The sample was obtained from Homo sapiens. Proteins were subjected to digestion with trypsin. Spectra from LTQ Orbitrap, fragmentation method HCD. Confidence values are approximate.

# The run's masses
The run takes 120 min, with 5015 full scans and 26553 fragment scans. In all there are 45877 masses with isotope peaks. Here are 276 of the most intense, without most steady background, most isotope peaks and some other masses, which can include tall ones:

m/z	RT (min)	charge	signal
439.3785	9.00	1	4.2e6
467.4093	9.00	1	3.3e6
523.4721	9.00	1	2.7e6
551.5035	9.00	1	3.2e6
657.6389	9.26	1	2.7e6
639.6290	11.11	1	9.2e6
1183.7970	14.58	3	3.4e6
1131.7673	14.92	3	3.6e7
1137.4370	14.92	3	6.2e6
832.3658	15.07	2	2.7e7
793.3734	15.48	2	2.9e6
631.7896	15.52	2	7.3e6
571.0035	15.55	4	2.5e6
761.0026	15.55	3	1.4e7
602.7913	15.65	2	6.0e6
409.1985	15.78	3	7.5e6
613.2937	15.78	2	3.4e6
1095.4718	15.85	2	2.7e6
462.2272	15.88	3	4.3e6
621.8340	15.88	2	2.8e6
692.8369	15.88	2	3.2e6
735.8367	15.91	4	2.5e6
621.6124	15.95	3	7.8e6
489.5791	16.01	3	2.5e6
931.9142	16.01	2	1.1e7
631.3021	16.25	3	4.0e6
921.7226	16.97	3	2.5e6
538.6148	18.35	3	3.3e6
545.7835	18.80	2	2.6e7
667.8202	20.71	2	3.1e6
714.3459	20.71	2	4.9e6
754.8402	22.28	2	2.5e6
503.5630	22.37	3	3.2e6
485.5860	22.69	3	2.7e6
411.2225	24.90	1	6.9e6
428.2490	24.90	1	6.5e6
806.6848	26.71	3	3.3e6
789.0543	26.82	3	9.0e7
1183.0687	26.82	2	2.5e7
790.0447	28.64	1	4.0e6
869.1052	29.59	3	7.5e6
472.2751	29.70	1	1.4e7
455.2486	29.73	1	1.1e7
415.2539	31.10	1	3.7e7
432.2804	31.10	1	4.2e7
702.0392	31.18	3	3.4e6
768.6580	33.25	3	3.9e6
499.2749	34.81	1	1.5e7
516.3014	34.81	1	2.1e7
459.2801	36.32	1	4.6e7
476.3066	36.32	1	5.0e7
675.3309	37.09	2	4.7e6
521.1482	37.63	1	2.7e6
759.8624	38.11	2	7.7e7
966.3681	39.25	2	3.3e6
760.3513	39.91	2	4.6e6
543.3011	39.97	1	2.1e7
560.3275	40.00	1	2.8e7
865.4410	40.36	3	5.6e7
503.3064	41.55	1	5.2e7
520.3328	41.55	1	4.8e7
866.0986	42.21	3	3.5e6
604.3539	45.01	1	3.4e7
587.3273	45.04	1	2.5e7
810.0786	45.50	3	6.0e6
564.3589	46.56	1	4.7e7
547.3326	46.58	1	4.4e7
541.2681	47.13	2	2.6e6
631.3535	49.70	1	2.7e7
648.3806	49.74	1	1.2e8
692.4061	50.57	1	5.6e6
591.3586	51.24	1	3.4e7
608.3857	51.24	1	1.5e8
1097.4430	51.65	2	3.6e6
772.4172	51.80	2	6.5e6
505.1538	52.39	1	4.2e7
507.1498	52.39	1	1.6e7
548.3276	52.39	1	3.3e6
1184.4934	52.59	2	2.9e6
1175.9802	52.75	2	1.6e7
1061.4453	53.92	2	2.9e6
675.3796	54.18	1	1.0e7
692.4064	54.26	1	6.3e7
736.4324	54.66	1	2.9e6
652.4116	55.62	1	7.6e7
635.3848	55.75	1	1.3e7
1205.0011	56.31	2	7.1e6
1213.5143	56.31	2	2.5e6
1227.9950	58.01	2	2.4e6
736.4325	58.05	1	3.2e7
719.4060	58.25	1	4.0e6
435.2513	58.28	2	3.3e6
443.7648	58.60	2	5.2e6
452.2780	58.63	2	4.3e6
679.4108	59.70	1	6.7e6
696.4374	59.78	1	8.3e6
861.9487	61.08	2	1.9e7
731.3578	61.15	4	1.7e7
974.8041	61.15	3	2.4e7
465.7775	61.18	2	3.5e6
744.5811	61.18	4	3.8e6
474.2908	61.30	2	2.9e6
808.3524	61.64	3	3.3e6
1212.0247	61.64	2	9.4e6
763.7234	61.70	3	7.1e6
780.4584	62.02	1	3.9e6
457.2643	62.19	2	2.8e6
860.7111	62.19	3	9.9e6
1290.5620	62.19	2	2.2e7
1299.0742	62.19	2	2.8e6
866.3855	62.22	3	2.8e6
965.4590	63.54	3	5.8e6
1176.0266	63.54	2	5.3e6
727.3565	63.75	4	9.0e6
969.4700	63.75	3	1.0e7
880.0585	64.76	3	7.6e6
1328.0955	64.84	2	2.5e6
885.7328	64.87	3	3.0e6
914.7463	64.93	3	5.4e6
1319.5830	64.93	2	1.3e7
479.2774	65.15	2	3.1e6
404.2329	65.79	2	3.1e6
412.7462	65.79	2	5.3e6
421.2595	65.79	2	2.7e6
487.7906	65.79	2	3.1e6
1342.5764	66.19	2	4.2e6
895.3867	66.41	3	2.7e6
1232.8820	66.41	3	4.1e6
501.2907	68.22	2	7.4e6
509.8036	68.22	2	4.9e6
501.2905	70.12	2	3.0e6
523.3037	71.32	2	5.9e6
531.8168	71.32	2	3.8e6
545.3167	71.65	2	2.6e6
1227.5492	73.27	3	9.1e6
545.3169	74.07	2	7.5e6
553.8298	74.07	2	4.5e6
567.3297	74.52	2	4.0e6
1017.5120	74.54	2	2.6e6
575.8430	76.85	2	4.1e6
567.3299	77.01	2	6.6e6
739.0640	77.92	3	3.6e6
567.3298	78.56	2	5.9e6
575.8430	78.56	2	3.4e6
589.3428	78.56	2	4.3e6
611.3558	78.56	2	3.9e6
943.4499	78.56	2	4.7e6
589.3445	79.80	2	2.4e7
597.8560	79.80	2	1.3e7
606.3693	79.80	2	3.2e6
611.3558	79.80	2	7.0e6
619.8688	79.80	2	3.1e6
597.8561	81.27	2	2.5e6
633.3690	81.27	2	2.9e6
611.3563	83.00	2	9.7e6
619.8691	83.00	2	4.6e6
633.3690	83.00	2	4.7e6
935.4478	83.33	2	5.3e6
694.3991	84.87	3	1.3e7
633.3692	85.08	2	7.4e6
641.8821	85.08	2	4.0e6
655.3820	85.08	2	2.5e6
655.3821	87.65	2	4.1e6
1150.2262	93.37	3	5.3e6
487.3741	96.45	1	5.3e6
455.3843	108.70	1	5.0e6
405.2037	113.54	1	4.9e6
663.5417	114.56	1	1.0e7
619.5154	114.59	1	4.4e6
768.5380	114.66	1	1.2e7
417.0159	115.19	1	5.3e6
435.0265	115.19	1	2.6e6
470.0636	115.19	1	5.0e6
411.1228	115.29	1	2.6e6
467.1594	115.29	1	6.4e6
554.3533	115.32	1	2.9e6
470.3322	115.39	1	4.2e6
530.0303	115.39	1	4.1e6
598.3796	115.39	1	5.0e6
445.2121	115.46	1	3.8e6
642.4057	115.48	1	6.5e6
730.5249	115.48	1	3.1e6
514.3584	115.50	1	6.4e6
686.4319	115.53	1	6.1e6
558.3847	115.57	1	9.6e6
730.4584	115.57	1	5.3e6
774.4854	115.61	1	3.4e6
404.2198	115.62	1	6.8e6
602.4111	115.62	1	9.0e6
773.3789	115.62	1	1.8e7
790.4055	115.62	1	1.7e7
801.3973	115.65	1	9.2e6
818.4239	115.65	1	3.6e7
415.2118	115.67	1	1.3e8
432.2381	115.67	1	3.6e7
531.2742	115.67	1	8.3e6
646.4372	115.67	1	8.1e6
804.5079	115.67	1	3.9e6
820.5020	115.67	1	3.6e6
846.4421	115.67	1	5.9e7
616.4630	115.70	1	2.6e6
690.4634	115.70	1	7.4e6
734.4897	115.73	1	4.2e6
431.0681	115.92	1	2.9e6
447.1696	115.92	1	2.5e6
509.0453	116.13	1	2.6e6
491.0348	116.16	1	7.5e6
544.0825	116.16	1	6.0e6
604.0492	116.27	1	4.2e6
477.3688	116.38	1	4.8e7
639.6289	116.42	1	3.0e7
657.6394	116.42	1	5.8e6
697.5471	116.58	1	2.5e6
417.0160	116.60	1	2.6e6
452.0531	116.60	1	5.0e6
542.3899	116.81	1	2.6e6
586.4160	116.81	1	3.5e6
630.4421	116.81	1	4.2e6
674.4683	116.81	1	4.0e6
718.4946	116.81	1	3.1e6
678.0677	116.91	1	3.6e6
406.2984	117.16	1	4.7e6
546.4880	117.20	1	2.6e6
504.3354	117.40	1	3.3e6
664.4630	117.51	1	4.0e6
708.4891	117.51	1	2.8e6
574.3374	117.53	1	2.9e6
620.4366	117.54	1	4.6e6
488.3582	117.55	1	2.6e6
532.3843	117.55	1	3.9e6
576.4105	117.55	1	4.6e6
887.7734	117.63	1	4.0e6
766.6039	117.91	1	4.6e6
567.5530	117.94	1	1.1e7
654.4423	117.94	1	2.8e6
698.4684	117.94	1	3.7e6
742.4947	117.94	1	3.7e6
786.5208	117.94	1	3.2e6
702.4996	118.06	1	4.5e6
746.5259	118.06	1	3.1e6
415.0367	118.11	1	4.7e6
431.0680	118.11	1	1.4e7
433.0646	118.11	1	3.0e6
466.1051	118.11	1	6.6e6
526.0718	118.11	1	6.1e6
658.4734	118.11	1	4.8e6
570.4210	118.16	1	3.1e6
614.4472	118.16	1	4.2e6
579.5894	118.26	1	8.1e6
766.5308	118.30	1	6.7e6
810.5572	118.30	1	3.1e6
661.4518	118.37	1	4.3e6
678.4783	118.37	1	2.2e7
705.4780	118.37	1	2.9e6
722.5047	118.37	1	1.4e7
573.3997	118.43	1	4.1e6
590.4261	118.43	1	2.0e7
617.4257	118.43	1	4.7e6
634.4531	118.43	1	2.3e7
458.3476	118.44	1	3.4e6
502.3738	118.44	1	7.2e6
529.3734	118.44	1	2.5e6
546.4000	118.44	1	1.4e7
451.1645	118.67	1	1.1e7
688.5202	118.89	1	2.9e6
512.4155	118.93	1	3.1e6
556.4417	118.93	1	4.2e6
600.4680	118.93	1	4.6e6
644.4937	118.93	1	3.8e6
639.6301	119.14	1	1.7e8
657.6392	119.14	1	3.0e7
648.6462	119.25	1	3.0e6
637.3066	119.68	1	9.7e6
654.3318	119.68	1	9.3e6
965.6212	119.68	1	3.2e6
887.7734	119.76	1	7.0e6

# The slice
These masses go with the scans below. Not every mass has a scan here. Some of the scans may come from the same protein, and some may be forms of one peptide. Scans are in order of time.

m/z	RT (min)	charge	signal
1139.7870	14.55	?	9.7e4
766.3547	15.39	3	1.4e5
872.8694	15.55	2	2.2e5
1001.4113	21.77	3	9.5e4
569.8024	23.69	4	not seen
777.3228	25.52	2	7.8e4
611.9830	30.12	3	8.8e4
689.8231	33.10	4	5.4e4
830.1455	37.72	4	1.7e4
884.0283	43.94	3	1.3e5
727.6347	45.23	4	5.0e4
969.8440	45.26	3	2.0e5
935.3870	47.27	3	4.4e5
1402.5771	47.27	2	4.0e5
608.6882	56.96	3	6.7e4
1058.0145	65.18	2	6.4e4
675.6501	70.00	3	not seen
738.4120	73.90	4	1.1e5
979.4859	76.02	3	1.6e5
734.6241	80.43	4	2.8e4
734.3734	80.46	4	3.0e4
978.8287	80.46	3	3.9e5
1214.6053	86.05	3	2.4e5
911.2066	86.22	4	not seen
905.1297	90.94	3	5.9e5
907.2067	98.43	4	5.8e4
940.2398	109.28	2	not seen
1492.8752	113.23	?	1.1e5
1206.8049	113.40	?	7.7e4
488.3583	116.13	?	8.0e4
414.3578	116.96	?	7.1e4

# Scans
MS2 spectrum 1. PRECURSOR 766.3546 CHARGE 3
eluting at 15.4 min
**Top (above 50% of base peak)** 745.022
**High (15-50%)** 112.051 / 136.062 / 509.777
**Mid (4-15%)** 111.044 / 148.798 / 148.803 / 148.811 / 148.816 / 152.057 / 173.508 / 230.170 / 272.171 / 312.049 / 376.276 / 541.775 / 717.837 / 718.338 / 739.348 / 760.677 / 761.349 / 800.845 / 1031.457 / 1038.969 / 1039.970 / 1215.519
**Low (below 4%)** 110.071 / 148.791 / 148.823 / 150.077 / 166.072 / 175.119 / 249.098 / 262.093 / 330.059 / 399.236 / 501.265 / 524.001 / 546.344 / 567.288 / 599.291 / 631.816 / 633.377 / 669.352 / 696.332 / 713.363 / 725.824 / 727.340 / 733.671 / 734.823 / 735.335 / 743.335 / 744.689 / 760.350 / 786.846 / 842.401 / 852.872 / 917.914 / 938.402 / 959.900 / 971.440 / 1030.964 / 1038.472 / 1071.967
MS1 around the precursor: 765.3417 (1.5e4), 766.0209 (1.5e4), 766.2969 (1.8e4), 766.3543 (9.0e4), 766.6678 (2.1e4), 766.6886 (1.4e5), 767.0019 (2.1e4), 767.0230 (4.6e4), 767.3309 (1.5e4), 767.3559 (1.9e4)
Putative peptide: RLEGQEEEEDNRDSSM(ox)K(tmt)
Reliability: fairly confident, 90%
Matched peaks: precursor-CH4SO+++ = 745.022, y7-CH4SO++ = 509.777, y7++ = 541.775, precursor-NH3+++ = 760.677, b13++ = 800.845, tag ion = 230.170, b10+ = 1215.519, y1+ = 376.276, b12-NH3++ = 734.823, y4-CH4SO+ = 633.377, precursor-H2O+++ = 760.350, b3+ = 399.236, b6+ = 713.363, b6-NH3+ = 696.332, b8+ = 971.440, y8++ = 599.291, y3-CH4SO+ = 546.344, b5-NH3+ = 567.288, b12++ = 743.335, b7+ = 842.401

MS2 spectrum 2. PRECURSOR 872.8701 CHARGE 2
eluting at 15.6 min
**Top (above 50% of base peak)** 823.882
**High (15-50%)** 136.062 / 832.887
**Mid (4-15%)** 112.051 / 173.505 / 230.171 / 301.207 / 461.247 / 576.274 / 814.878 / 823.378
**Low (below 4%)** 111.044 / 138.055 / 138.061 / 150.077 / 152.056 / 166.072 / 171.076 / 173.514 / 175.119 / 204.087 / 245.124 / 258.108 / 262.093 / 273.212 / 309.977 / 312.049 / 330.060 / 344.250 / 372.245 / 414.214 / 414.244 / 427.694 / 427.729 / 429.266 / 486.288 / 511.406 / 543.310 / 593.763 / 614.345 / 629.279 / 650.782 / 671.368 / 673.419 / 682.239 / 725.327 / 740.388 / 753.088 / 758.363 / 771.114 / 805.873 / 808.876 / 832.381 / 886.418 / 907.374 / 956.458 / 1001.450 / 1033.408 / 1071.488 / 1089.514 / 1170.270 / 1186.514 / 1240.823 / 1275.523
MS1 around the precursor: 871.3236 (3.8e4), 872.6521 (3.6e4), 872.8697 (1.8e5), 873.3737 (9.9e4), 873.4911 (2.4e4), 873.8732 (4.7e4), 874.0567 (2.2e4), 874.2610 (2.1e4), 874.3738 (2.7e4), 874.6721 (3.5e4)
Putative peptide: (tmt)-AAGGGAGS(ph)SEDDAQSR
Reliability: fairly confident, 95%
Matched peaks: precursor-H3PO4++ = 823.882, y4+ = 461.247, tag ion = 230.171, y5+ = 576.274, b1+ = 301.207, b2+ = 372.245, b12-H3PO4+ = 1186.514, y1+ = 175.119, b8-H3PO4+ = 740.388, a1+ = 273.212, b11-H3PO4+ = 1071.488, b6+ = 614.345, b5+ = 543.310, b3+ = 429.266, b7+ = 671.368, y8+ = 907.374, y2-NH3+ = 245.124, b4+ = 486.288, y14-H3PO4+ = 1275.523, a2+ = 344.250, b10-H3PO4+ = 956.458

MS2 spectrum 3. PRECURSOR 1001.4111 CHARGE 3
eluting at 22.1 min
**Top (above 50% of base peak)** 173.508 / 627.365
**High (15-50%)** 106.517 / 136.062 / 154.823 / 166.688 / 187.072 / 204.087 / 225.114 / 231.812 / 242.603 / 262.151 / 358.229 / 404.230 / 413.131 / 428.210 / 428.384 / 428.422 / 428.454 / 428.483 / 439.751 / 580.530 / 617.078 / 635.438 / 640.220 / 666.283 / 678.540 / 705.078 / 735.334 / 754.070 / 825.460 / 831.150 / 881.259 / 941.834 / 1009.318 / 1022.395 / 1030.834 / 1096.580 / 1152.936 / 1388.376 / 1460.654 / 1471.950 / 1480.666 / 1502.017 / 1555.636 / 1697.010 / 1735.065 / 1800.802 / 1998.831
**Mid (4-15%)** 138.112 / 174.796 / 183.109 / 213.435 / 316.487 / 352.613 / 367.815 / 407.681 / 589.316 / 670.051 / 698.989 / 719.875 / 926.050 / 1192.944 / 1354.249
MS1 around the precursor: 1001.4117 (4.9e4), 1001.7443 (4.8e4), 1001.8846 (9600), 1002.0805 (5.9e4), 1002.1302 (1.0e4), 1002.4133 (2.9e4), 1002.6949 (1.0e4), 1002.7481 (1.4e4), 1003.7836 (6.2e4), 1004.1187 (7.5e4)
Putative peptide: (tmt)-QPATPTAAES(ph)SEGEGEEGDDGGETESR
Reliability: tentative, 45%
Could also be: (tmt)-QPATPTAAESS(ph)EGEGEEGDDGGETESR, doubtful, 35%; (tmt)-QPATPT(ph)AAESSEGEGEEGDDGGETESR, doubtful, 5%
Matched peaks for the first candidate: b4+ = 627.365, y2+ = 262.151, b1+ = 358.229, y10+ = 1022.395, b9+ = 1096.580, y7+ = 735.334, b6+ = 825.460

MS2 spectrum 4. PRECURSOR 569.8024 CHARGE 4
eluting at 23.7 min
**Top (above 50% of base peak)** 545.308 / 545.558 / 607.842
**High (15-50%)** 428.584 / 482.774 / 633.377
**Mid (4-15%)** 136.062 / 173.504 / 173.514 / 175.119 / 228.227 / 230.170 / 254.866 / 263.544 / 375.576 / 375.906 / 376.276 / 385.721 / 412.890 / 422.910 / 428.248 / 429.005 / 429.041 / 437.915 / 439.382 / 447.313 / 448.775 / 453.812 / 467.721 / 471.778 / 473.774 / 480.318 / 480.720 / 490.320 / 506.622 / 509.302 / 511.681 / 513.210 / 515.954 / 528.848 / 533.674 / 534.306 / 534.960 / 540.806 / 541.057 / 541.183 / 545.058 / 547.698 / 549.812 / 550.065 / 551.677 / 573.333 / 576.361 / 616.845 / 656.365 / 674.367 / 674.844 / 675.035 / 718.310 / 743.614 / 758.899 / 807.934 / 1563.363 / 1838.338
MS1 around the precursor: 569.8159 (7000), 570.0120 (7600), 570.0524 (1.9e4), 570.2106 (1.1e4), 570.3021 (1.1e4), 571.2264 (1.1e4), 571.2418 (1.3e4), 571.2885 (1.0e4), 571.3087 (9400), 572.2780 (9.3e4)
Putative peptide: (tmt)-AETEK(tmt)QS(ph)PPHGEAK(tmt)
Reliability: confident, 99%
Matched peaks: precursor-H3PO4++++ = 545.308, precursor-H3PO4++++ isotope = 545.558, b7-H3PO4++ = 607.842, y7++ = 482.774, y4+ = 633.377, b6++ = 573.333, b5++ = 509.302, tag ion = 230.170, y1+ = 376.276, b8-H3PO4++ = 656.365, y5++ = 385.721, y3+ = 576.361, y2+ = 447.313, y7-H2O++ = 473.774

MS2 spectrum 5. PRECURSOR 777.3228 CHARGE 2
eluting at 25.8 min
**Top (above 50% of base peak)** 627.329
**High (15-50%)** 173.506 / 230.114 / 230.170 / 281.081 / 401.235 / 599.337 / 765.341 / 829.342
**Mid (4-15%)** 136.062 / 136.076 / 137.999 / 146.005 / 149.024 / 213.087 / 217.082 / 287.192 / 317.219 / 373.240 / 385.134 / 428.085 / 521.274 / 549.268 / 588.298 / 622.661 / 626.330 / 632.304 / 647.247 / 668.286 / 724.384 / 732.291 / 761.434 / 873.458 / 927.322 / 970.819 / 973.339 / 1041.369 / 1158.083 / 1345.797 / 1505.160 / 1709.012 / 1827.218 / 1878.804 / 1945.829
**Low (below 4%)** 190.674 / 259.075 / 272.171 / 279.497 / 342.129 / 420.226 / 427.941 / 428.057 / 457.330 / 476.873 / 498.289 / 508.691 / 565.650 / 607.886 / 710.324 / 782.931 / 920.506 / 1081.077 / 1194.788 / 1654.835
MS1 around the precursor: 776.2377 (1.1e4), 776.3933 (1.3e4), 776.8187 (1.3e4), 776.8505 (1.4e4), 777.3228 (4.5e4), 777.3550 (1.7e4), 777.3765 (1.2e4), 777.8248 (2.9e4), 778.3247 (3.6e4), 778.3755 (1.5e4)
Putative peptide: (tmt)-GNPEPPVS(ph)GEM(ox)D
Reliability: confident, 99%
Matched peaks: b4+ = 627.329, b2+ = 401.235, a4+ = 599.337, y8-H3PO4+ = 829.342, tag ion = 230.170, y2+ = 281.081, b5+ = 724.384, y2-CH4SO+ = 217.082, y7-H3PO4+ = 732.291, y8+ = 927.322, a2+ = 373.240, b1+ = 287.192, internal-PPVS(ph)GE = 647.247, b3+ = 498.289, b7+ = 920.506

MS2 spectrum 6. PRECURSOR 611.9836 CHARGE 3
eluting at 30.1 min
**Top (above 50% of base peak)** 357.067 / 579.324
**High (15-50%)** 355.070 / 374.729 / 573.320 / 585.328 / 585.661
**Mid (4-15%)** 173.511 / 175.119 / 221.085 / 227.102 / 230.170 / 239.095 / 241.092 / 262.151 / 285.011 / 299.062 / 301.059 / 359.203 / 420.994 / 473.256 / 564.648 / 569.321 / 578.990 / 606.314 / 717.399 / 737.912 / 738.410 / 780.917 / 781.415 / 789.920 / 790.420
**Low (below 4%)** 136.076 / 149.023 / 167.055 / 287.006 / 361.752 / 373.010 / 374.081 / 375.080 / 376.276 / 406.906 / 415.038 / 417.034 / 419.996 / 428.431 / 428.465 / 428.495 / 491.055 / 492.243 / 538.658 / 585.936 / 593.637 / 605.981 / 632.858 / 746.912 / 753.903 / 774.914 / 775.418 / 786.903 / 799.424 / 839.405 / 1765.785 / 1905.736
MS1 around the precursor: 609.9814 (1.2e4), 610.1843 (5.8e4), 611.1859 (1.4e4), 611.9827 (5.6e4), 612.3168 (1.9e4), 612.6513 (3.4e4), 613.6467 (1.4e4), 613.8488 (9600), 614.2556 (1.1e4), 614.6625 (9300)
Putative peptide: (tmt)-S(ph)SSVTSIDK(tmt)ESR
Reliability: doubtful, 20%
Could also be: (tmt)-SS(ph)SVTSIDK(tmt)ESR, doubtful, 20%; (tmt)-SSS(ph)VTSIDK(tmt)ESR, doubtful, 15%; (tmt)-SSSVTS(ph)IDK(tmt)ESR, doubtful, 15%; other, doubtful, 30%
Matched peaks for the first candidate: precursor-H3PO4+++ = 579.324, y4++ = 374.729, y2+ = 262.151, tag ion = 230.170, b11-H3PO4++ = 781.415, y1+ = 175.119, b10-H3PO4++ isotope = 738.410, b3-H3PO4+ = 473.256, precursor-NH3+++ = 606.314, b10-H3PO4++ = 737.912, b10++ = 786.903, precursor-H2O+++ = 605.981

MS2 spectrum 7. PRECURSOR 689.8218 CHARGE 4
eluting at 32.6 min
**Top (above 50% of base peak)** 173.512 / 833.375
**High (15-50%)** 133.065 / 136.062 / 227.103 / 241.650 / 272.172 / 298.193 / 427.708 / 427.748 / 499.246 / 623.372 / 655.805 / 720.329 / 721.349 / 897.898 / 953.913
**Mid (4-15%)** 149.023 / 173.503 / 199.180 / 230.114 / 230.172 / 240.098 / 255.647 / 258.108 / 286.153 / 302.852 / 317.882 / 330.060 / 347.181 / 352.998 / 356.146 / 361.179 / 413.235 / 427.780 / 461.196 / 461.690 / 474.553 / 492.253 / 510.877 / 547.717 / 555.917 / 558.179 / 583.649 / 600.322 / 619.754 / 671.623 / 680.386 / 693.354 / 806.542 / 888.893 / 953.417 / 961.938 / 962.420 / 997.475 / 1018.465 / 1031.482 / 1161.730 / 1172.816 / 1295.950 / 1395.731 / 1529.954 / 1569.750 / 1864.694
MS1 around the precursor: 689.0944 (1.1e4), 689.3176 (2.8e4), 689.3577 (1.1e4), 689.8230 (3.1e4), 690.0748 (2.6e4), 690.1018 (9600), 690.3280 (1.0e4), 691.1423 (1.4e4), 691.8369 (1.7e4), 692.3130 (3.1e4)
Putative peptide: (tmt)-GGS(ph)PIIQEPEEPSEHREESSPR
Reliability: fairly confident, 90%
Matched peaks: y14++ = 833.375, b5+ = 721.349, y11++ = 655.805, y12++ = 720.329, y15++ = 897.898, y16-NH3++ isotope = 953.913, b5-H3PO4+ = 623.372, y8++ = 499.246, y2+ = 272.172, b3-H3PO4+ = 413.235, y16-NH3++ = 953.417, a5+ = 693.354, y14+++ = 555.917, y16++ = 961.938, tag ion = 230.172, y8+ = 997.475, y17++ = 1018.465, y15-H2O++ = 888.893, internal-EPE = 356.146

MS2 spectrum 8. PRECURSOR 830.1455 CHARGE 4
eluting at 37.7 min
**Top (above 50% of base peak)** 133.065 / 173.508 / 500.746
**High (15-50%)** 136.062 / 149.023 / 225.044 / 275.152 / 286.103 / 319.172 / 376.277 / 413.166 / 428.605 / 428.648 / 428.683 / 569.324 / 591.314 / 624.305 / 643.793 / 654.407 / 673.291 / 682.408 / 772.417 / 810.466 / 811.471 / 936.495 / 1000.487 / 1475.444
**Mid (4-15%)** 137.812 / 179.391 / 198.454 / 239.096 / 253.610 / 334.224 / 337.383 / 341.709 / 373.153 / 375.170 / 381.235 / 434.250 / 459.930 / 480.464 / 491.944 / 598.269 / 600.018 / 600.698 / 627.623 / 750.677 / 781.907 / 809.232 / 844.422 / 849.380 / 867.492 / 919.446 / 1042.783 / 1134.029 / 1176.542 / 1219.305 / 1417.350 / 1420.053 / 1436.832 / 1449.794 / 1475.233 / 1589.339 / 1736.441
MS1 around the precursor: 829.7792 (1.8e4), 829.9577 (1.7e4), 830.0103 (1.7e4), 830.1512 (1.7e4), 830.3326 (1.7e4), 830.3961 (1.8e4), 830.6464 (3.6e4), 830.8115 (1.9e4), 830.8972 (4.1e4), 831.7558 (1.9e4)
Putative peptide: (tmt)-GPQGLQGQQGGAGPT(ph)GPPGEPGDPGPMGPIGSR
Reliability: tentative, 45%
Could also be: (tmt)-GPQGLQGQQGGAGPTGPPGEPGDPGPMGPIGS(ph)R, doubtful, 10%; other, tentative, 45%
Matched peaks for the first candidate: b5+ = 682.408, b4+ = 569.324, b6+ = 810.466, y3+ = 319.172, b7+ = 867.492

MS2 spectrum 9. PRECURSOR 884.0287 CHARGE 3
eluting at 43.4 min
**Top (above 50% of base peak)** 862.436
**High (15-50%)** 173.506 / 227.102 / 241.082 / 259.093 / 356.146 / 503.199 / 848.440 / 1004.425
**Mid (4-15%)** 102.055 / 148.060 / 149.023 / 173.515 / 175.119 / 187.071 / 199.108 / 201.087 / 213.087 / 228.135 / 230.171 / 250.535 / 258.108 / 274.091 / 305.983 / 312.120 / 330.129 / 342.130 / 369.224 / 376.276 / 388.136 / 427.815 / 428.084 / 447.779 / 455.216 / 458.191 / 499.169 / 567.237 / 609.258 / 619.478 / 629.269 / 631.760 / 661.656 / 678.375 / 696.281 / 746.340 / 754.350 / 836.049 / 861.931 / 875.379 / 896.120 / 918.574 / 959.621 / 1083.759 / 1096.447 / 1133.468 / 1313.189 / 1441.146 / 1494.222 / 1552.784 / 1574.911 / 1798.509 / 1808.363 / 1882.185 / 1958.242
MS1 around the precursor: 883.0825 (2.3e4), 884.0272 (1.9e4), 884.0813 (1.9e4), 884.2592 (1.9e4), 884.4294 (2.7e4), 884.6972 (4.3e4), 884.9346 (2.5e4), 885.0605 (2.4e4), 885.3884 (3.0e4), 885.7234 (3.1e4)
Putative peptide: (tmt)-EEEEEEEEEAEAGEEAVPEEE
Reliability: fairly confident, 90%
Matched peaks: y4+ = 503.199, y2-H2O+ = 259.093, b6+ = 1004.425, imm E = 102.055, b4+ = 746.340, tag ion = 230.171, b7+ = 1133.468, y3-H2O+ = 388.136, b5+ = 875.379, y1+ = 148.060

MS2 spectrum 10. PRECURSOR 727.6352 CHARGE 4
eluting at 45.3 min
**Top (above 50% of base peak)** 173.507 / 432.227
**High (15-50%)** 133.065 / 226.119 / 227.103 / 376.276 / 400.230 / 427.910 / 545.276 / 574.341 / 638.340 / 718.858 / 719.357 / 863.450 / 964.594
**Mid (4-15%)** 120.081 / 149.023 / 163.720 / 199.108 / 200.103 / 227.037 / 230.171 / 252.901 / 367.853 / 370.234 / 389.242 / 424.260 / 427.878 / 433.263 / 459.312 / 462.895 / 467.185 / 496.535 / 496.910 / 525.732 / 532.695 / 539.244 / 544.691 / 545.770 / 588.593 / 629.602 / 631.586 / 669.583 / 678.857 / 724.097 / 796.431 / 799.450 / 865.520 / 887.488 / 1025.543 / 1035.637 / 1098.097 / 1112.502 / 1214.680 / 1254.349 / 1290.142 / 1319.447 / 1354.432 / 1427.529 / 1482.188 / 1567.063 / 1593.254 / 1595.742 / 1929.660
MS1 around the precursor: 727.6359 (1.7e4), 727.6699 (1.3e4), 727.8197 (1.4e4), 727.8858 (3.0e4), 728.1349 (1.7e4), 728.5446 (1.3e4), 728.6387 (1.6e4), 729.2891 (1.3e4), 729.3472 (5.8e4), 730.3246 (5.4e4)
Putative peptide: VLRPQVTAVAQQNQGEVPEPQDM(ox)K(tmt)
Reliability: fairly confident, 90%
Matched peaks: y5++ = 432.227, y5+ = 863.450, b9+ = 964.594, y1+ = 376.276, y7++ = 545.276, y3+ = 638.340, y5-CH4SO++ = 400.230, y3-CH4SO+ = 574.341, y5-CH4SO+ = 799.450, b10+ = 1035.637, y2-CH4SO+ = 459.312, b8++ = 433.263, b8+ = 865.520, y7-CH4SO+ = 1025.543, tag ion = 230.171, b8-H2O++ = 424.260

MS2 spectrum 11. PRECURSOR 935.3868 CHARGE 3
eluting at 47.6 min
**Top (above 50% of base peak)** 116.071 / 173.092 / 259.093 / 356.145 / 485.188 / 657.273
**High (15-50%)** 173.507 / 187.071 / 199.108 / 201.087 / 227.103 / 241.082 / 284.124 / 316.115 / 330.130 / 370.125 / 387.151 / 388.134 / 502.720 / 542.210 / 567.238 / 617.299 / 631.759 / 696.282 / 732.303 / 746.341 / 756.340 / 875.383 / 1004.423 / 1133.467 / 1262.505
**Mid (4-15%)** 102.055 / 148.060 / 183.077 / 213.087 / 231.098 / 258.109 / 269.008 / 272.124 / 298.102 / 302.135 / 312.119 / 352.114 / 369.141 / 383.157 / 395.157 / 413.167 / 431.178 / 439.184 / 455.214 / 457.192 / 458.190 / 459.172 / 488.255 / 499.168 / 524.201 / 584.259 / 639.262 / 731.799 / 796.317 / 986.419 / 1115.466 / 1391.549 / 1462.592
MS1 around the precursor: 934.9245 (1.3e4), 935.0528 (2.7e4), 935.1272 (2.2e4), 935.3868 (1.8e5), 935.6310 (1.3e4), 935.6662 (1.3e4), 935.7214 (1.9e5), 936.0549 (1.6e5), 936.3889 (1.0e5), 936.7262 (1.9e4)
Compared with scan 9, this peptide measures about 154.07 Da heavier. Shared peaks include that scan's b4+, b5+, b6+ and b7+. Shifted by that mass: scan 9's y1+ to 302.135 (y3+ here), y4+ to 657.273 (y6+ here).
Putative peptide: (tmt)-EEEEEEEEEAEAGEEAVPEEEGP
Reliability: confident, 99%
Matched peaks: y6+ = 657.273, internal-EE = 259.093, y2+ = 173.092, y1+ = 116.071, internal-PEEE = 485.188, internal-PEE = 356.145, b6+ = 1004.423, internal-EE-H2O = 241.082, internal-PE = 227.103, b5+ = 875.383, internal-EA = 201.087, b4+ = 746.341, b7+ = 1133.467, y5-H2O+ = 542.210, internal-GEE = 316.115, internal-EEA = 330.130, internal-EEE = 388.134, internal-EAGE = 387.151, internal-EEE-H2O = 370.125, internal-GE = 187.071, b8+ = 1262.505, internal-PE-CO = 199.108, b3+ = 617.299, y3-H2O+ = 284.124, y7+ = 756.340, internal-EAG = 258.109, imm E = 102.055, y4-H2O+ = 413.167, y6-H2O+ = 639.262, internal-EEA-H2O = 312.119, b2+ = 488.255, internal-EE-CO = 231.098, internal-EA-H2O = 183.077, b6-H2O+ = 986.419, y4+ = 431.178, y3+ = 302.135, internal-GEE-H2O = 298.102, b7-H2O+ = 1115.466, internal-AEA = 272.124, internal-EEEA = 459.172, b10+ = 1462.592, b9+ = 1391.549, internal-VPEE = 455.214

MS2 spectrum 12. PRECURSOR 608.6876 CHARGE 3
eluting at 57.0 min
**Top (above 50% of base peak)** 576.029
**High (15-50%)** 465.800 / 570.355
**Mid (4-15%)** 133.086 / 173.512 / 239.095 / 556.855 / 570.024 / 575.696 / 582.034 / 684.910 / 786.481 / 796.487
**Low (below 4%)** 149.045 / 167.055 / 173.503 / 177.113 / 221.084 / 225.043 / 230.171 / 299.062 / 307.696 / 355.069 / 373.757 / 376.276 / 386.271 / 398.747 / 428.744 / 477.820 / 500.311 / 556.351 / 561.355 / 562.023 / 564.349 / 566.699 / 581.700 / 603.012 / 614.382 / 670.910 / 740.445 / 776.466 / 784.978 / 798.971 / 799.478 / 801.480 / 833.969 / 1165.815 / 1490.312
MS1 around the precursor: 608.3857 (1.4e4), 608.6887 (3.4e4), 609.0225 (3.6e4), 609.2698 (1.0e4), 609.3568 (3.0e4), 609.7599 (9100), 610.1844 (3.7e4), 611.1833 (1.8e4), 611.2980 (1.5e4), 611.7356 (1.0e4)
Putative peptide: (tmt)-RIDIS(ph)PSTLRK(tmt)
Reliability: confident, 99%
Matched peaks: precursor-H3PO4+++ = 576.029, y6++ = 465.800, b5-H3PO4+ = 796.487, y8-H3PO4++ = 556.855, b3+ = 614.382, tag ion = 230.171, b5-H3PO4++ = 398.747, y10-H3PO4++ = 670.910, y1+ = 376.276, b1+ = 386.271, y7-H3PO4++ = 500.311, precursor-NH3+++ = 603.012, b3++ = 307.696, y4++ = 373.757

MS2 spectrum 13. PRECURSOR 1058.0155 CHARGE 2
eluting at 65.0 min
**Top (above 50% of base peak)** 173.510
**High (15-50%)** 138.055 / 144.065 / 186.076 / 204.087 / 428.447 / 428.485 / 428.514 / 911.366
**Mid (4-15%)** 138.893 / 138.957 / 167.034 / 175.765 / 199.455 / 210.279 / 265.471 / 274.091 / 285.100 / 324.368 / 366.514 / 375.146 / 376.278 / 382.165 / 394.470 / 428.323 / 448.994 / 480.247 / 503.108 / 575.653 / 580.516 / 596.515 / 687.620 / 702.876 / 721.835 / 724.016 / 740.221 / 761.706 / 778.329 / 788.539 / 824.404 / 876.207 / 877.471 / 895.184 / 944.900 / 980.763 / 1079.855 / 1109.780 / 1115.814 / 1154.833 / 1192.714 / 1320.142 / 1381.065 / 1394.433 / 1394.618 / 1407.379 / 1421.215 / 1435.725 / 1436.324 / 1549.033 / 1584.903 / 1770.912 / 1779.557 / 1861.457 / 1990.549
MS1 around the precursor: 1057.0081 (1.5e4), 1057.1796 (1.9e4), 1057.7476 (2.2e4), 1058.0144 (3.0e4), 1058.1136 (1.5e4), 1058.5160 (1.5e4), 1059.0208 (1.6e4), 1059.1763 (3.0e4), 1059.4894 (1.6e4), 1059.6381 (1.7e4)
Putative peptide: not identified

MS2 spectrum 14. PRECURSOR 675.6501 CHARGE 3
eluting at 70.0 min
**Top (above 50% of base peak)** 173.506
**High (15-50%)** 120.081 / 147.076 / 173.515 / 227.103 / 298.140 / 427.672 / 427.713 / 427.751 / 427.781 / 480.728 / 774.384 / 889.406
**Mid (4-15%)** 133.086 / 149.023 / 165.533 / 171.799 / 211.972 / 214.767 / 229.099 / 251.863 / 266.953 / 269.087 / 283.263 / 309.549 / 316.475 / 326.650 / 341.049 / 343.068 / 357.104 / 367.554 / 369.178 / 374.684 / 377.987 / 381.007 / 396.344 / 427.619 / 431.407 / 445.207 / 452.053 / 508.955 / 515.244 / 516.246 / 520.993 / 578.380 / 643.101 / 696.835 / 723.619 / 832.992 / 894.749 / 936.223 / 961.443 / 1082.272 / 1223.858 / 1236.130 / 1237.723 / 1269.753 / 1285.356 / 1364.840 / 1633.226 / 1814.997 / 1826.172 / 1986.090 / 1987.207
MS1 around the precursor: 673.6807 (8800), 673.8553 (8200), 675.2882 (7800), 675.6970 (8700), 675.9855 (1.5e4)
Putative peptide: (tmt)-LSGGDDDAAGQFFPEAAQ
Reliability: tentative, 60%
Could also be: other, tentative, 40%
Matched peaks: b7+ = 889.406, y1+ = 147.076, b6+ = 774.384, imm F = 120.081, y5+ = 515.244

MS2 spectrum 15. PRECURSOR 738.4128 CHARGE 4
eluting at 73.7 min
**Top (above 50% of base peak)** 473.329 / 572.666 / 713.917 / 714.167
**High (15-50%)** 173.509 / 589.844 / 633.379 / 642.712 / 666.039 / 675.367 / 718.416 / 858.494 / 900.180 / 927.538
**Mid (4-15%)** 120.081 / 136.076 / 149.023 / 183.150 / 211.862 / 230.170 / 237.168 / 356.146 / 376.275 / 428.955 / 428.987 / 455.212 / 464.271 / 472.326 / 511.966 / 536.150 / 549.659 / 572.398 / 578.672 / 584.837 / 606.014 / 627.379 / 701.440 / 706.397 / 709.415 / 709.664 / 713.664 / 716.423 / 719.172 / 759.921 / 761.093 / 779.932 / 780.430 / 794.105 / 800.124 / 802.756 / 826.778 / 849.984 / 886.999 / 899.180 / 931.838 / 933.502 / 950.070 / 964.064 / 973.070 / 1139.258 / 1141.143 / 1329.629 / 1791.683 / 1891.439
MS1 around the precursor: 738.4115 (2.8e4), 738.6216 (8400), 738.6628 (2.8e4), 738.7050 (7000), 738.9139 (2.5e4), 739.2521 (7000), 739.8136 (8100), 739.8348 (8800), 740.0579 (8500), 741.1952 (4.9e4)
Putative peptide: (tmt)-TFLDK(tmt)DAQRLS(ph)PIPEEVPK(tmt)
Reliability: confident, 99%
Matched peaks: precursor-H3PO4++++ = 713.917, precursor-H3PO4++++ isotope = 714.167, y2+ = 473.329, y6+ = 927.538, b11-H3PO4++ = 858.494, b13+++ = 675.367, b6++ = 589.844, b4+ = 706.397, y6++ = 464.271, y2++ = 237.168, y1+ = 376.275, b9+++ = 511.966, internal-PEE = 356.146, tag ion = 230.170, b16-H3PO4++ = 1141.143, y3+ = 572.398, imm F = 120.081, y4+ = 701.440, b17+++ = 826.778, internal-PEEV = 455.212, b10+++ = 549.659

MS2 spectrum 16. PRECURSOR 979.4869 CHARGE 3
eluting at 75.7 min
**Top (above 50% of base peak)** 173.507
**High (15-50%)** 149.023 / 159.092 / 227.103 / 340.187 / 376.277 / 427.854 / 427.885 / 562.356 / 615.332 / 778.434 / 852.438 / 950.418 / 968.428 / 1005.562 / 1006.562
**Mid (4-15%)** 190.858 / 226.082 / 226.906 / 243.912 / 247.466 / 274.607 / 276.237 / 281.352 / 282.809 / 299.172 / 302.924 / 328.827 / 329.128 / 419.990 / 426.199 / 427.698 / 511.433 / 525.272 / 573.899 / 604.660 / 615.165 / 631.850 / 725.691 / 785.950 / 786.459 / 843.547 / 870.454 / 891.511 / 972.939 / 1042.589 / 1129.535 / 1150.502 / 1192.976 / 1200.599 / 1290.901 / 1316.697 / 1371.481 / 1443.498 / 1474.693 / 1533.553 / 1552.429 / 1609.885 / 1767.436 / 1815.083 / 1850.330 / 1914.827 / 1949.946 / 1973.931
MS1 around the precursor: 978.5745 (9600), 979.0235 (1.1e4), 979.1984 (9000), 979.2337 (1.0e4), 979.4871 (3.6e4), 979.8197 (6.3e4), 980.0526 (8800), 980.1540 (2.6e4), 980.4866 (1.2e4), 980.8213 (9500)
Putative peptide: (tmt)-QSST(ph)PSAPELGQQPDVNISEWK(tmt)
Reliability: tentative, 55%
Could also be: (tmt)-QSS(ph)TPSAPELGQQPDVNISEWK(tmt), doubtful, 15%; (tmt)-QS(ph)STPSAPELGQQPDVNISEWK(tmt), doubtful, 15%
Matched peaks for the first candidate: y4+ = 778.434, y2+ = 562.356, y1+ = 376.277, b4-H3PO4+ = 615.332, b7+ = 968.428, b7-H2O+ = 950.418, y6+ isotope = 1006.562, y6+ = 1005.562, imm W = 159.092, internal-PEL = 340.187, internal-LGQ = 299.172, b7-H3PO4+ = 870.454, internal-PDVN = 426.199, y9+ = 1316.697, y5+ = 891.511, b12-H2O+ = 1474.693

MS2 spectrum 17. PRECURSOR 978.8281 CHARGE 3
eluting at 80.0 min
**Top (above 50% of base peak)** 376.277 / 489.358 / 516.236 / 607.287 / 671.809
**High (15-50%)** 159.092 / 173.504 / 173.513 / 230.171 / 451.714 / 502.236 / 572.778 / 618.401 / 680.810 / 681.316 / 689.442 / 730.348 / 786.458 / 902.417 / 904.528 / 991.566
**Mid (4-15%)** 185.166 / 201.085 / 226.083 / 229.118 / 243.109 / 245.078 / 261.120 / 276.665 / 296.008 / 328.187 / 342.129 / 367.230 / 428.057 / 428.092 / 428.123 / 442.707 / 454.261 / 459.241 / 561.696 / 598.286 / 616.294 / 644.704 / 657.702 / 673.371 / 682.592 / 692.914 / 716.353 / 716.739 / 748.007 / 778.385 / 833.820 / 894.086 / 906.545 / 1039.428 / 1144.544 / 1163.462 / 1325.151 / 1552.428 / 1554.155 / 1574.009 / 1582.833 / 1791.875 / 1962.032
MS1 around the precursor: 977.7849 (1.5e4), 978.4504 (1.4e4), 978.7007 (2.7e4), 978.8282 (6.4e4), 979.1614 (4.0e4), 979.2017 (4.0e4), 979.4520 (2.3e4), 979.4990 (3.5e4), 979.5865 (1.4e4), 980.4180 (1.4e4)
Putative peptide: (tmt)-HSGFEDELSEVLENQSSQAELK(tmt)
Reliability: confident, 99%
Matched peaks: b7++ = 516.236, b9-H2O++ = 607.287, y1+ = 376.277, b10-H2O++ = 671.809, y2+ = 489.358, y4+ = 689.442, b10++ isotope = 681.316, b10++ = 680.810, b6++ = 451.714, y7+ = 991.566, y3+ = 618.401, b11++ = 730.348, b8++ = 572.778, tag ion = 230.171, y6+ = 904.528, b6+ = 902.417, internal-NQ = 243.109, b1+ = 367.230, b9++ = 616.294, internal-ED = 245.078, b8+ = 1144.544, b2+ = 454.261, b6-H2O++ = 442.707, internal-AE = 201.085, internal-EV = 229.118

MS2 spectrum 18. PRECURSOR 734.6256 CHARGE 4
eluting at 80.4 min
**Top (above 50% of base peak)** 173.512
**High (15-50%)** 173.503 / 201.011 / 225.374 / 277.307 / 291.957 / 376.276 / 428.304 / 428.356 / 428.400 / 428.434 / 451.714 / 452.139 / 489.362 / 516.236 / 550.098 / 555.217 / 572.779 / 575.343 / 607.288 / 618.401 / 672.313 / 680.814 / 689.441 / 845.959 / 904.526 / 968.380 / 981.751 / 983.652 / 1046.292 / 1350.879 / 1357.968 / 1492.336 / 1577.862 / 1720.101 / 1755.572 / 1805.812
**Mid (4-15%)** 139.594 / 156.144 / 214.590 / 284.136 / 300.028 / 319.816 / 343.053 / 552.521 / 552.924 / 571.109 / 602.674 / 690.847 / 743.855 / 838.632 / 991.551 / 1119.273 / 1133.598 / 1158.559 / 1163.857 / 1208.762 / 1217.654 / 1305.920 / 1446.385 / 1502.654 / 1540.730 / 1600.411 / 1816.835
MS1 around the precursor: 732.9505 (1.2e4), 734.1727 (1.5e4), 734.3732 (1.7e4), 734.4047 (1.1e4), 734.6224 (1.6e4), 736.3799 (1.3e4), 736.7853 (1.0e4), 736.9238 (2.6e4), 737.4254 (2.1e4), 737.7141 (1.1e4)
Putative peptide: (tmt)-HSGFEDELSEVLENQSSQAELK(tmt) isolated at M+1
Reliability: fairly confident, 90%
Matched peaks: b7++ = 516.236, b6++ = 451.714, y3+ = 618.401, y1+ = 376.276, b10++ = 680.814, y4+ = 689.441, y2+ = 489.362, b9-H2O++ = 607.288, b8++ = 572.779, y6+ = 904.526, y7+ = 991.551

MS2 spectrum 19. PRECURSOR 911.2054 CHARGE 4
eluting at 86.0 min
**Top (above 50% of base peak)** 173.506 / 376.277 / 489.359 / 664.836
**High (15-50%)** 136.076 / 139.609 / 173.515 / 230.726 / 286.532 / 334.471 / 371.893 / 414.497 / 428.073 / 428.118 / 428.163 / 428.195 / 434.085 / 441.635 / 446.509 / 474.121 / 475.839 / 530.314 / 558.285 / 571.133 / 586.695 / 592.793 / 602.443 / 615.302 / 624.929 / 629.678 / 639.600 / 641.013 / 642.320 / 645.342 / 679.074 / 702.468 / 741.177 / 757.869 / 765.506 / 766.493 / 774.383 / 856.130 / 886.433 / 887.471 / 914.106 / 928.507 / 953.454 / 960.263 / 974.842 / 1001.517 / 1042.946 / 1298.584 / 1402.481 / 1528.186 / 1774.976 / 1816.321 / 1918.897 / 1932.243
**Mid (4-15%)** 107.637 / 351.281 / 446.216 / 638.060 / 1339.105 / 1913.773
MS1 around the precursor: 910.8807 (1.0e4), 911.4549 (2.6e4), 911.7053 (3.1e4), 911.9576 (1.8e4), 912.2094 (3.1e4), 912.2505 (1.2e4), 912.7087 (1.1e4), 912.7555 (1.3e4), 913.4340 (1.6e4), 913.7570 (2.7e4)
Putative peptide: (tmt)-NSVDELNNNVEAVSQTSSSSFQYM(ox)YLLK(tmt)
Reliability: fairly confident, 90%
Matched peaks: y1+ = 376.277, y2+ = 489.359, y4+ = 765.506, b5+ = 774.383, y3+ = 602.443, b6+ = 887.471, b3+ = 530.314, b4+ = 645.342, imm Y = 136.076, b7+ = 1001.517

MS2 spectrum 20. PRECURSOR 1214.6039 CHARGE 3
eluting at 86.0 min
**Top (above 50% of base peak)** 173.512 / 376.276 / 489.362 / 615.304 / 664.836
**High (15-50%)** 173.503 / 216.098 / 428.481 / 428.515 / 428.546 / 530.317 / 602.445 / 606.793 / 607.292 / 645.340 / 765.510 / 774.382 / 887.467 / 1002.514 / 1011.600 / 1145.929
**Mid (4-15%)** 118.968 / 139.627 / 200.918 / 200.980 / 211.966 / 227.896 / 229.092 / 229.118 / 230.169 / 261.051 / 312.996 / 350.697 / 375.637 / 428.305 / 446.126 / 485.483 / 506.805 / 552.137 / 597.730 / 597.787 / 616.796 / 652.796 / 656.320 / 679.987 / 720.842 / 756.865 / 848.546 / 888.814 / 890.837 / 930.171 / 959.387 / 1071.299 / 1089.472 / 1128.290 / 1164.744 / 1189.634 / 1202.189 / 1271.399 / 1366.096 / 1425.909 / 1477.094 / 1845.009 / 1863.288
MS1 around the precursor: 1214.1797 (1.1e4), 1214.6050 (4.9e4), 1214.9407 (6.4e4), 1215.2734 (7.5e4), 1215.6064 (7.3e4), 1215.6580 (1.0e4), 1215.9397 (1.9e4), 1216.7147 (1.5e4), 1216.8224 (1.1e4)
Same neutral mass as scan 19, in a different charge state and at about the same time. The peaks in common include that scan's b3+, b4+, b5+, b6+, y1+, y2+, y3+ and y4+.
Putative peptide: (tmt)-NSVDELNNNVEAVSQTSSSSFQYM(ox)YLLK(tmt)
Reliability: fairly confident, 90%
Matched peaks: y1+ = 376.276, y2+ = 489.362, y3+ = 602.445, b4+ = 645.340, b5+ = 774.382, y4+ = 765.510, b6+ = 887.467, b3+ = 530.317, y5-CH4SO+ = 848.546, tag ion = 230.169

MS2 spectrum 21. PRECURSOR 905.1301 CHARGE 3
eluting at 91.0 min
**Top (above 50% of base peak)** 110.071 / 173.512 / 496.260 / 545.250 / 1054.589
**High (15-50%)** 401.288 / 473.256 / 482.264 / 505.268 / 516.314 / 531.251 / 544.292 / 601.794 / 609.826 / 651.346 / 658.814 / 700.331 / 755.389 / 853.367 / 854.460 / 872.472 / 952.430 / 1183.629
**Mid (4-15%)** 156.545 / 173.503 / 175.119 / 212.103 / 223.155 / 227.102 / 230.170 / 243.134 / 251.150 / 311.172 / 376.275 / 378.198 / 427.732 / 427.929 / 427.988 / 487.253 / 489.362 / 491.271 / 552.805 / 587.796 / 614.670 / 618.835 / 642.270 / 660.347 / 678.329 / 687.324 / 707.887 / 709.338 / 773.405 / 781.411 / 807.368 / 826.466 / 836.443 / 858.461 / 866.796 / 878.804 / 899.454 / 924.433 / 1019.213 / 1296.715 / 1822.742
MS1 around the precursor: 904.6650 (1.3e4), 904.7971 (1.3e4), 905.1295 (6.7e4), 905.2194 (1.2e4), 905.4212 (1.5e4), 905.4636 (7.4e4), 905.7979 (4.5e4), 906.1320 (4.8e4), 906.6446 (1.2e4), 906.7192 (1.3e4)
Putative peptide: (tmt)-S(ph)SSAPNVHINTIEPVNIDDLIR
Reliability: tentative, 40%
Could also be: (tmt)-SSS(ph)APNVHINTIEPVNIDDLIR, doubtful, 30%; (tmt)-SS(ph)SAPNVHINTIEPVNIDDLIR, doubtful, 25%
Matched peaks for the first candidate: imm H = 110.071, b8++ = 545.250, y9+ = 1054.589, b8-H3PO4++ = 496.260, b7-H3PO4+ = 854.460, y4+ = 516.314, b4-H3PO4+ = 544.292, b7+ = 952.430, y10+ = 1183.629, precursor-H3PO4+++ = 872.472, b11-H2O++ = 700.331, b10-H3PO4++ = 609.826, b10++ = 658.814, b3-H3PO4+ = 473.256, b6+ = 853.367, y3+ = 401.288, b6-H3PO4+ = 755.389, b9++ = 601.794, b9-H3PO4++ = 552.805, y1+ = 175.119, internal-HI-CO = 223.155, b11-H3PO4++ = 660.347, internal-PNV = 311.172, b13-H3PO4++ = 781.411, internal-HI = 251.150, y11+ = 1296.715, b4+ = 642.270, internal-PN = 212.103, tag ion = 230.170, b11++ = 709.338, a7+ = 924.433, precursor-NH3+++ = 899.454, internal-IE = 243.134, y7+ = 858.461, internal-EP = 227.102

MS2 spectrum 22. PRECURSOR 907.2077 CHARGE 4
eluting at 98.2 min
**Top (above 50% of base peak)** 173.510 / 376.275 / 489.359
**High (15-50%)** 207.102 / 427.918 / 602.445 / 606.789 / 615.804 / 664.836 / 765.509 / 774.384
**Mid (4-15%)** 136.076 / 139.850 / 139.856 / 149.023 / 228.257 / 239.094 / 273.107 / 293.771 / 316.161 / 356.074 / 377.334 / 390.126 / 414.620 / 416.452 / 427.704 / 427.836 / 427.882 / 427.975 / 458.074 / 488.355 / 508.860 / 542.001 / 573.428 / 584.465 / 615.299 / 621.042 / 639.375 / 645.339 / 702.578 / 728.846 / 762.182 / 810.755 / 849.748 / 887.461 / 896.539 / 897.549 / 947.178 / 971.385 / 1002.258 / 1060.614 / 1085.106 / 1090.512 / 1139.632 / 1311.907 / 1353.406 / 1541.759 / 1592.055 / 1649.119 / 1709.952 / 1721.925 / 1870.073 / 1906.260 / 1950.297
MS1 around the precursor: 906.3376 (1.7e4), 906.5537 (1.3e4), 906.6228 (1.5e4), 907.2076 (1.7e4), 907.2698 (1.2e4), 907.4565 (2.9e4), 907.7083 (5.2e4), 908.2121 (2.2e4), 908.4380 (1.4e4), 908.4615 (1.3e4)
Relative to scan 20, the neutral mass is about 15.99 Da lighter. Shared peaks include scan 20's b4+, b5+, b6+, y1+, y2+, y3+ and y4+.
Putative peptide: (tmt)-NSVDELNNNVEAVSQTSSSSFQYMYLLK(tmt)
Reliability: fairly confident, 90%
Matched peaks: y2+ = 489.359, y1+ = 376.275, y3+ = 602.445, y4+ = 765.509, b5+ = 774.384, b6+ = 887.461, imm Y = 136.076, b4+ = 645.339, y5+ isotope = 897.549, y5+ = 896.539

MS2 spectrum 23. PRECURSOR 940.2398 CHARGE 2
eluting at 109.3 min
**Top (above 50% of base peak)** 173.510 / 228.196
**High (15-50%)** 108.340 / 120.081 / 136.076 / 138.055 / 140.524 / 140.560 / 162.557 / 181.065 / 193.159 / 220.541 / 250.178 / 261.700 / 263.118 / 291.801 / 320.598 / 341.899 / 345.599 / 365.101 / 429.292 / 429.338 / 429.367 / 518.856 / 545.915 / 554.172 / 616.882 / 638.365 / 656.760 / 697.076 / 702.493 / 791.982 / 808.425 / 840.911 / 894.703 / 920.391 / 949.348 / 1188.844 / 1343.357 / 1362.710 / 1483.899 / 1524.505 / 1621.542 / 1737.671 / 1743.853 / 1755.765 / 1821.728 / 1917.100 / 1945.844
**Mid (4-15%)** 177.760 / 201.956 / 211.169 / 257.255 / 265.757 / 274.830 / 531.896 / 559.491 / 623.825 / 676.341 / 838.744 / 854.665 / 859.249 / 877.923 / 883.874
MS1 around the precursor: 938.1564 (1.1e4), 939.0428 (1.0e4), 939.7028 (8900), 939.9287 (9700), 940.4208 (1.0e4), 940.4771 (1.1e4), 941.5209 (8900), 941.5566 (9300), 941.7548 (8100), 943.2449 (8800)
Putative peptide: no peptide assigned

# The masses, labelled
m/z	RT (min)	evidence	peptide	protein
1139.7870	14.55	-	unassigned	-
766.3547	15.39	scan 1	RLEGQEEEEDNRDSSM(ox)K(tmt)	CHGA
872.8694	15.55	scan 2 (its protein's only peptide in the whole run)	(tmt)-AAGGGAGS(ph)SEDDAQSR	GOLPH3 (rests on one peptide)
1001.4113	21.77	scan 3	(tmt)-QPATPTAAES(ph)SEGEGEEGDDGGETESR (site uncertain)	WRNIP1
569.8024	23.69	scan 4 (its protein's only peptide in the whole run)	(tmt)-AETEK(tmt)QS(ph)PPHGEAK(tmt)	ARFGEF1 (rests on one peptide)
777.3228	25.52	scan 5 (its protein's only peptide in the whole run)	(tmt)-GNPEPPVS(ph)GEM(ox)D	FBN1 (rests on one peptide)
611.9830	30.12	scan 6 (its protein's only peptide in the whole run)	(tmt)-S(ph)SSVTSIDK(tmt)ESR (only a guess)	STXBP5, if the peptide is right (rests on one peptide)
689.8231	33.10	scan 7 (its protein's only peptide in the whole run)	(tmt)-GGS(ph)PIIQEPEEPSEHREESSPR	ANK2 (rests on one peptide)
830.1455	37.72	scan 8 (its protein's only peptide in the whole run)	(tmt)-GPQGLQGQQGGAGPT(ph)GPPGEPGDPGPMGPIGSR (only a guess)	COL5A2, if the peptide is right (rests on one peptide)
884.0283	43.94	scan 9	(tmt)-EEEEEEEEEAEAGEEAVPEEE	CHGA
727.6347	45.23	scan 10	VLRPQVTAVAQQNQGEVPEPQDM(ox)K(tmt)	DYNC1H1
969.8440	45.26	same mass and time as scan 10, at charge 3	VLRPQVTAVAQQNQGEVPEPQDM(ox)K(tmt)	DYNC1H1
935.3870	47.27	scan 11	(tmt)-EEEEEEEEEAEAGEEAVPEEEGP	CHGA
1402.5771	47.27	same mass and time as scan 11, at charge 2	(tmt)-EEEEEEEEEAEAGEEAVPEEEGP	CHGA
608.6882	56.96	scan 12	(tmt)-RIDIS(ph)PSTLRK(tmt)	BCLAF1
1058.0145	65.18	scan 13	unassigned	-
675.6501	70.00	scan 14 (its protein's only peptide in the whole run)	(tmt)-LSGGDDDAAGQFFPEAAQ (uncertain)	ANXA6, if the peptide is right (rests on one peptide)
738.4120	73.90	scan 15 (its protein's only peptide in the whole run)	(tmt)-TFLDK(tmt)DAQRLS(ph)PIPEEVPK(tmt)	RSF1 (rests on one peptide)
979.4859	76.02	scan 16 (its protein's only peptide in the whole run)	(tmt)-QSST(ph)PSAPELGQQPDVNISEWK(tmt) (site uncertain)	PHKB (rests on one peptide)
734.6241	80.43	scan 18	(tmt)-HSGFEDELSEVLENQSSQAELK(tmt) isolated at M+1	CHGA
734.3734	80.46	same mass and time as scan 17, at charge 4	(tmt)-HSGFEDELSEVLENQSSQAELK(tmt)	CHGA
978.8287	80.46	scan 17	(tmt)-HSGFEDELSEVLENQSSQAELK(tmt)	CHGA
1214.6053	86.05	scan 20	(tmt)-NSVDELNNNVEAVSQTSSSSFQYM(ox)YLLK(tmt)	FGB
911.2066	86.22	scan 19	(tmt)-NSVDELNNNVEAVSQTSSSSFQYM(ox)YLLK(tmt)	FGB
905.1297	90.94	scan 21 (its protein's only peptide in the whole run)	(tmt)-S(ph)SSAPNVHINTIEPVNIDDLIR (site uncertain)	BRAF (rests on one peptide)
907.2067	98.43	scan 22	(tmt)-NSVDELNNNVEAVSQTSSSSFQYMYLLK(tmt)	FGB
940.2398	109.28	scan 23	unassigned	-
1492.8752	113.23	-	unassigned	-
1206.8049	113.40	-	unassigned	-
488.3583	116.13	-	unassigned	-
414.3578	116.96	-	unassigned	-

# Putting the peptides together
- Scans 1, 9, 11, 17 and 18: 4 peptides of Chromogranin-A (CHGA, P10645). These scans cover residues 97-118, 228-250 and 357-373 of its 457 residues.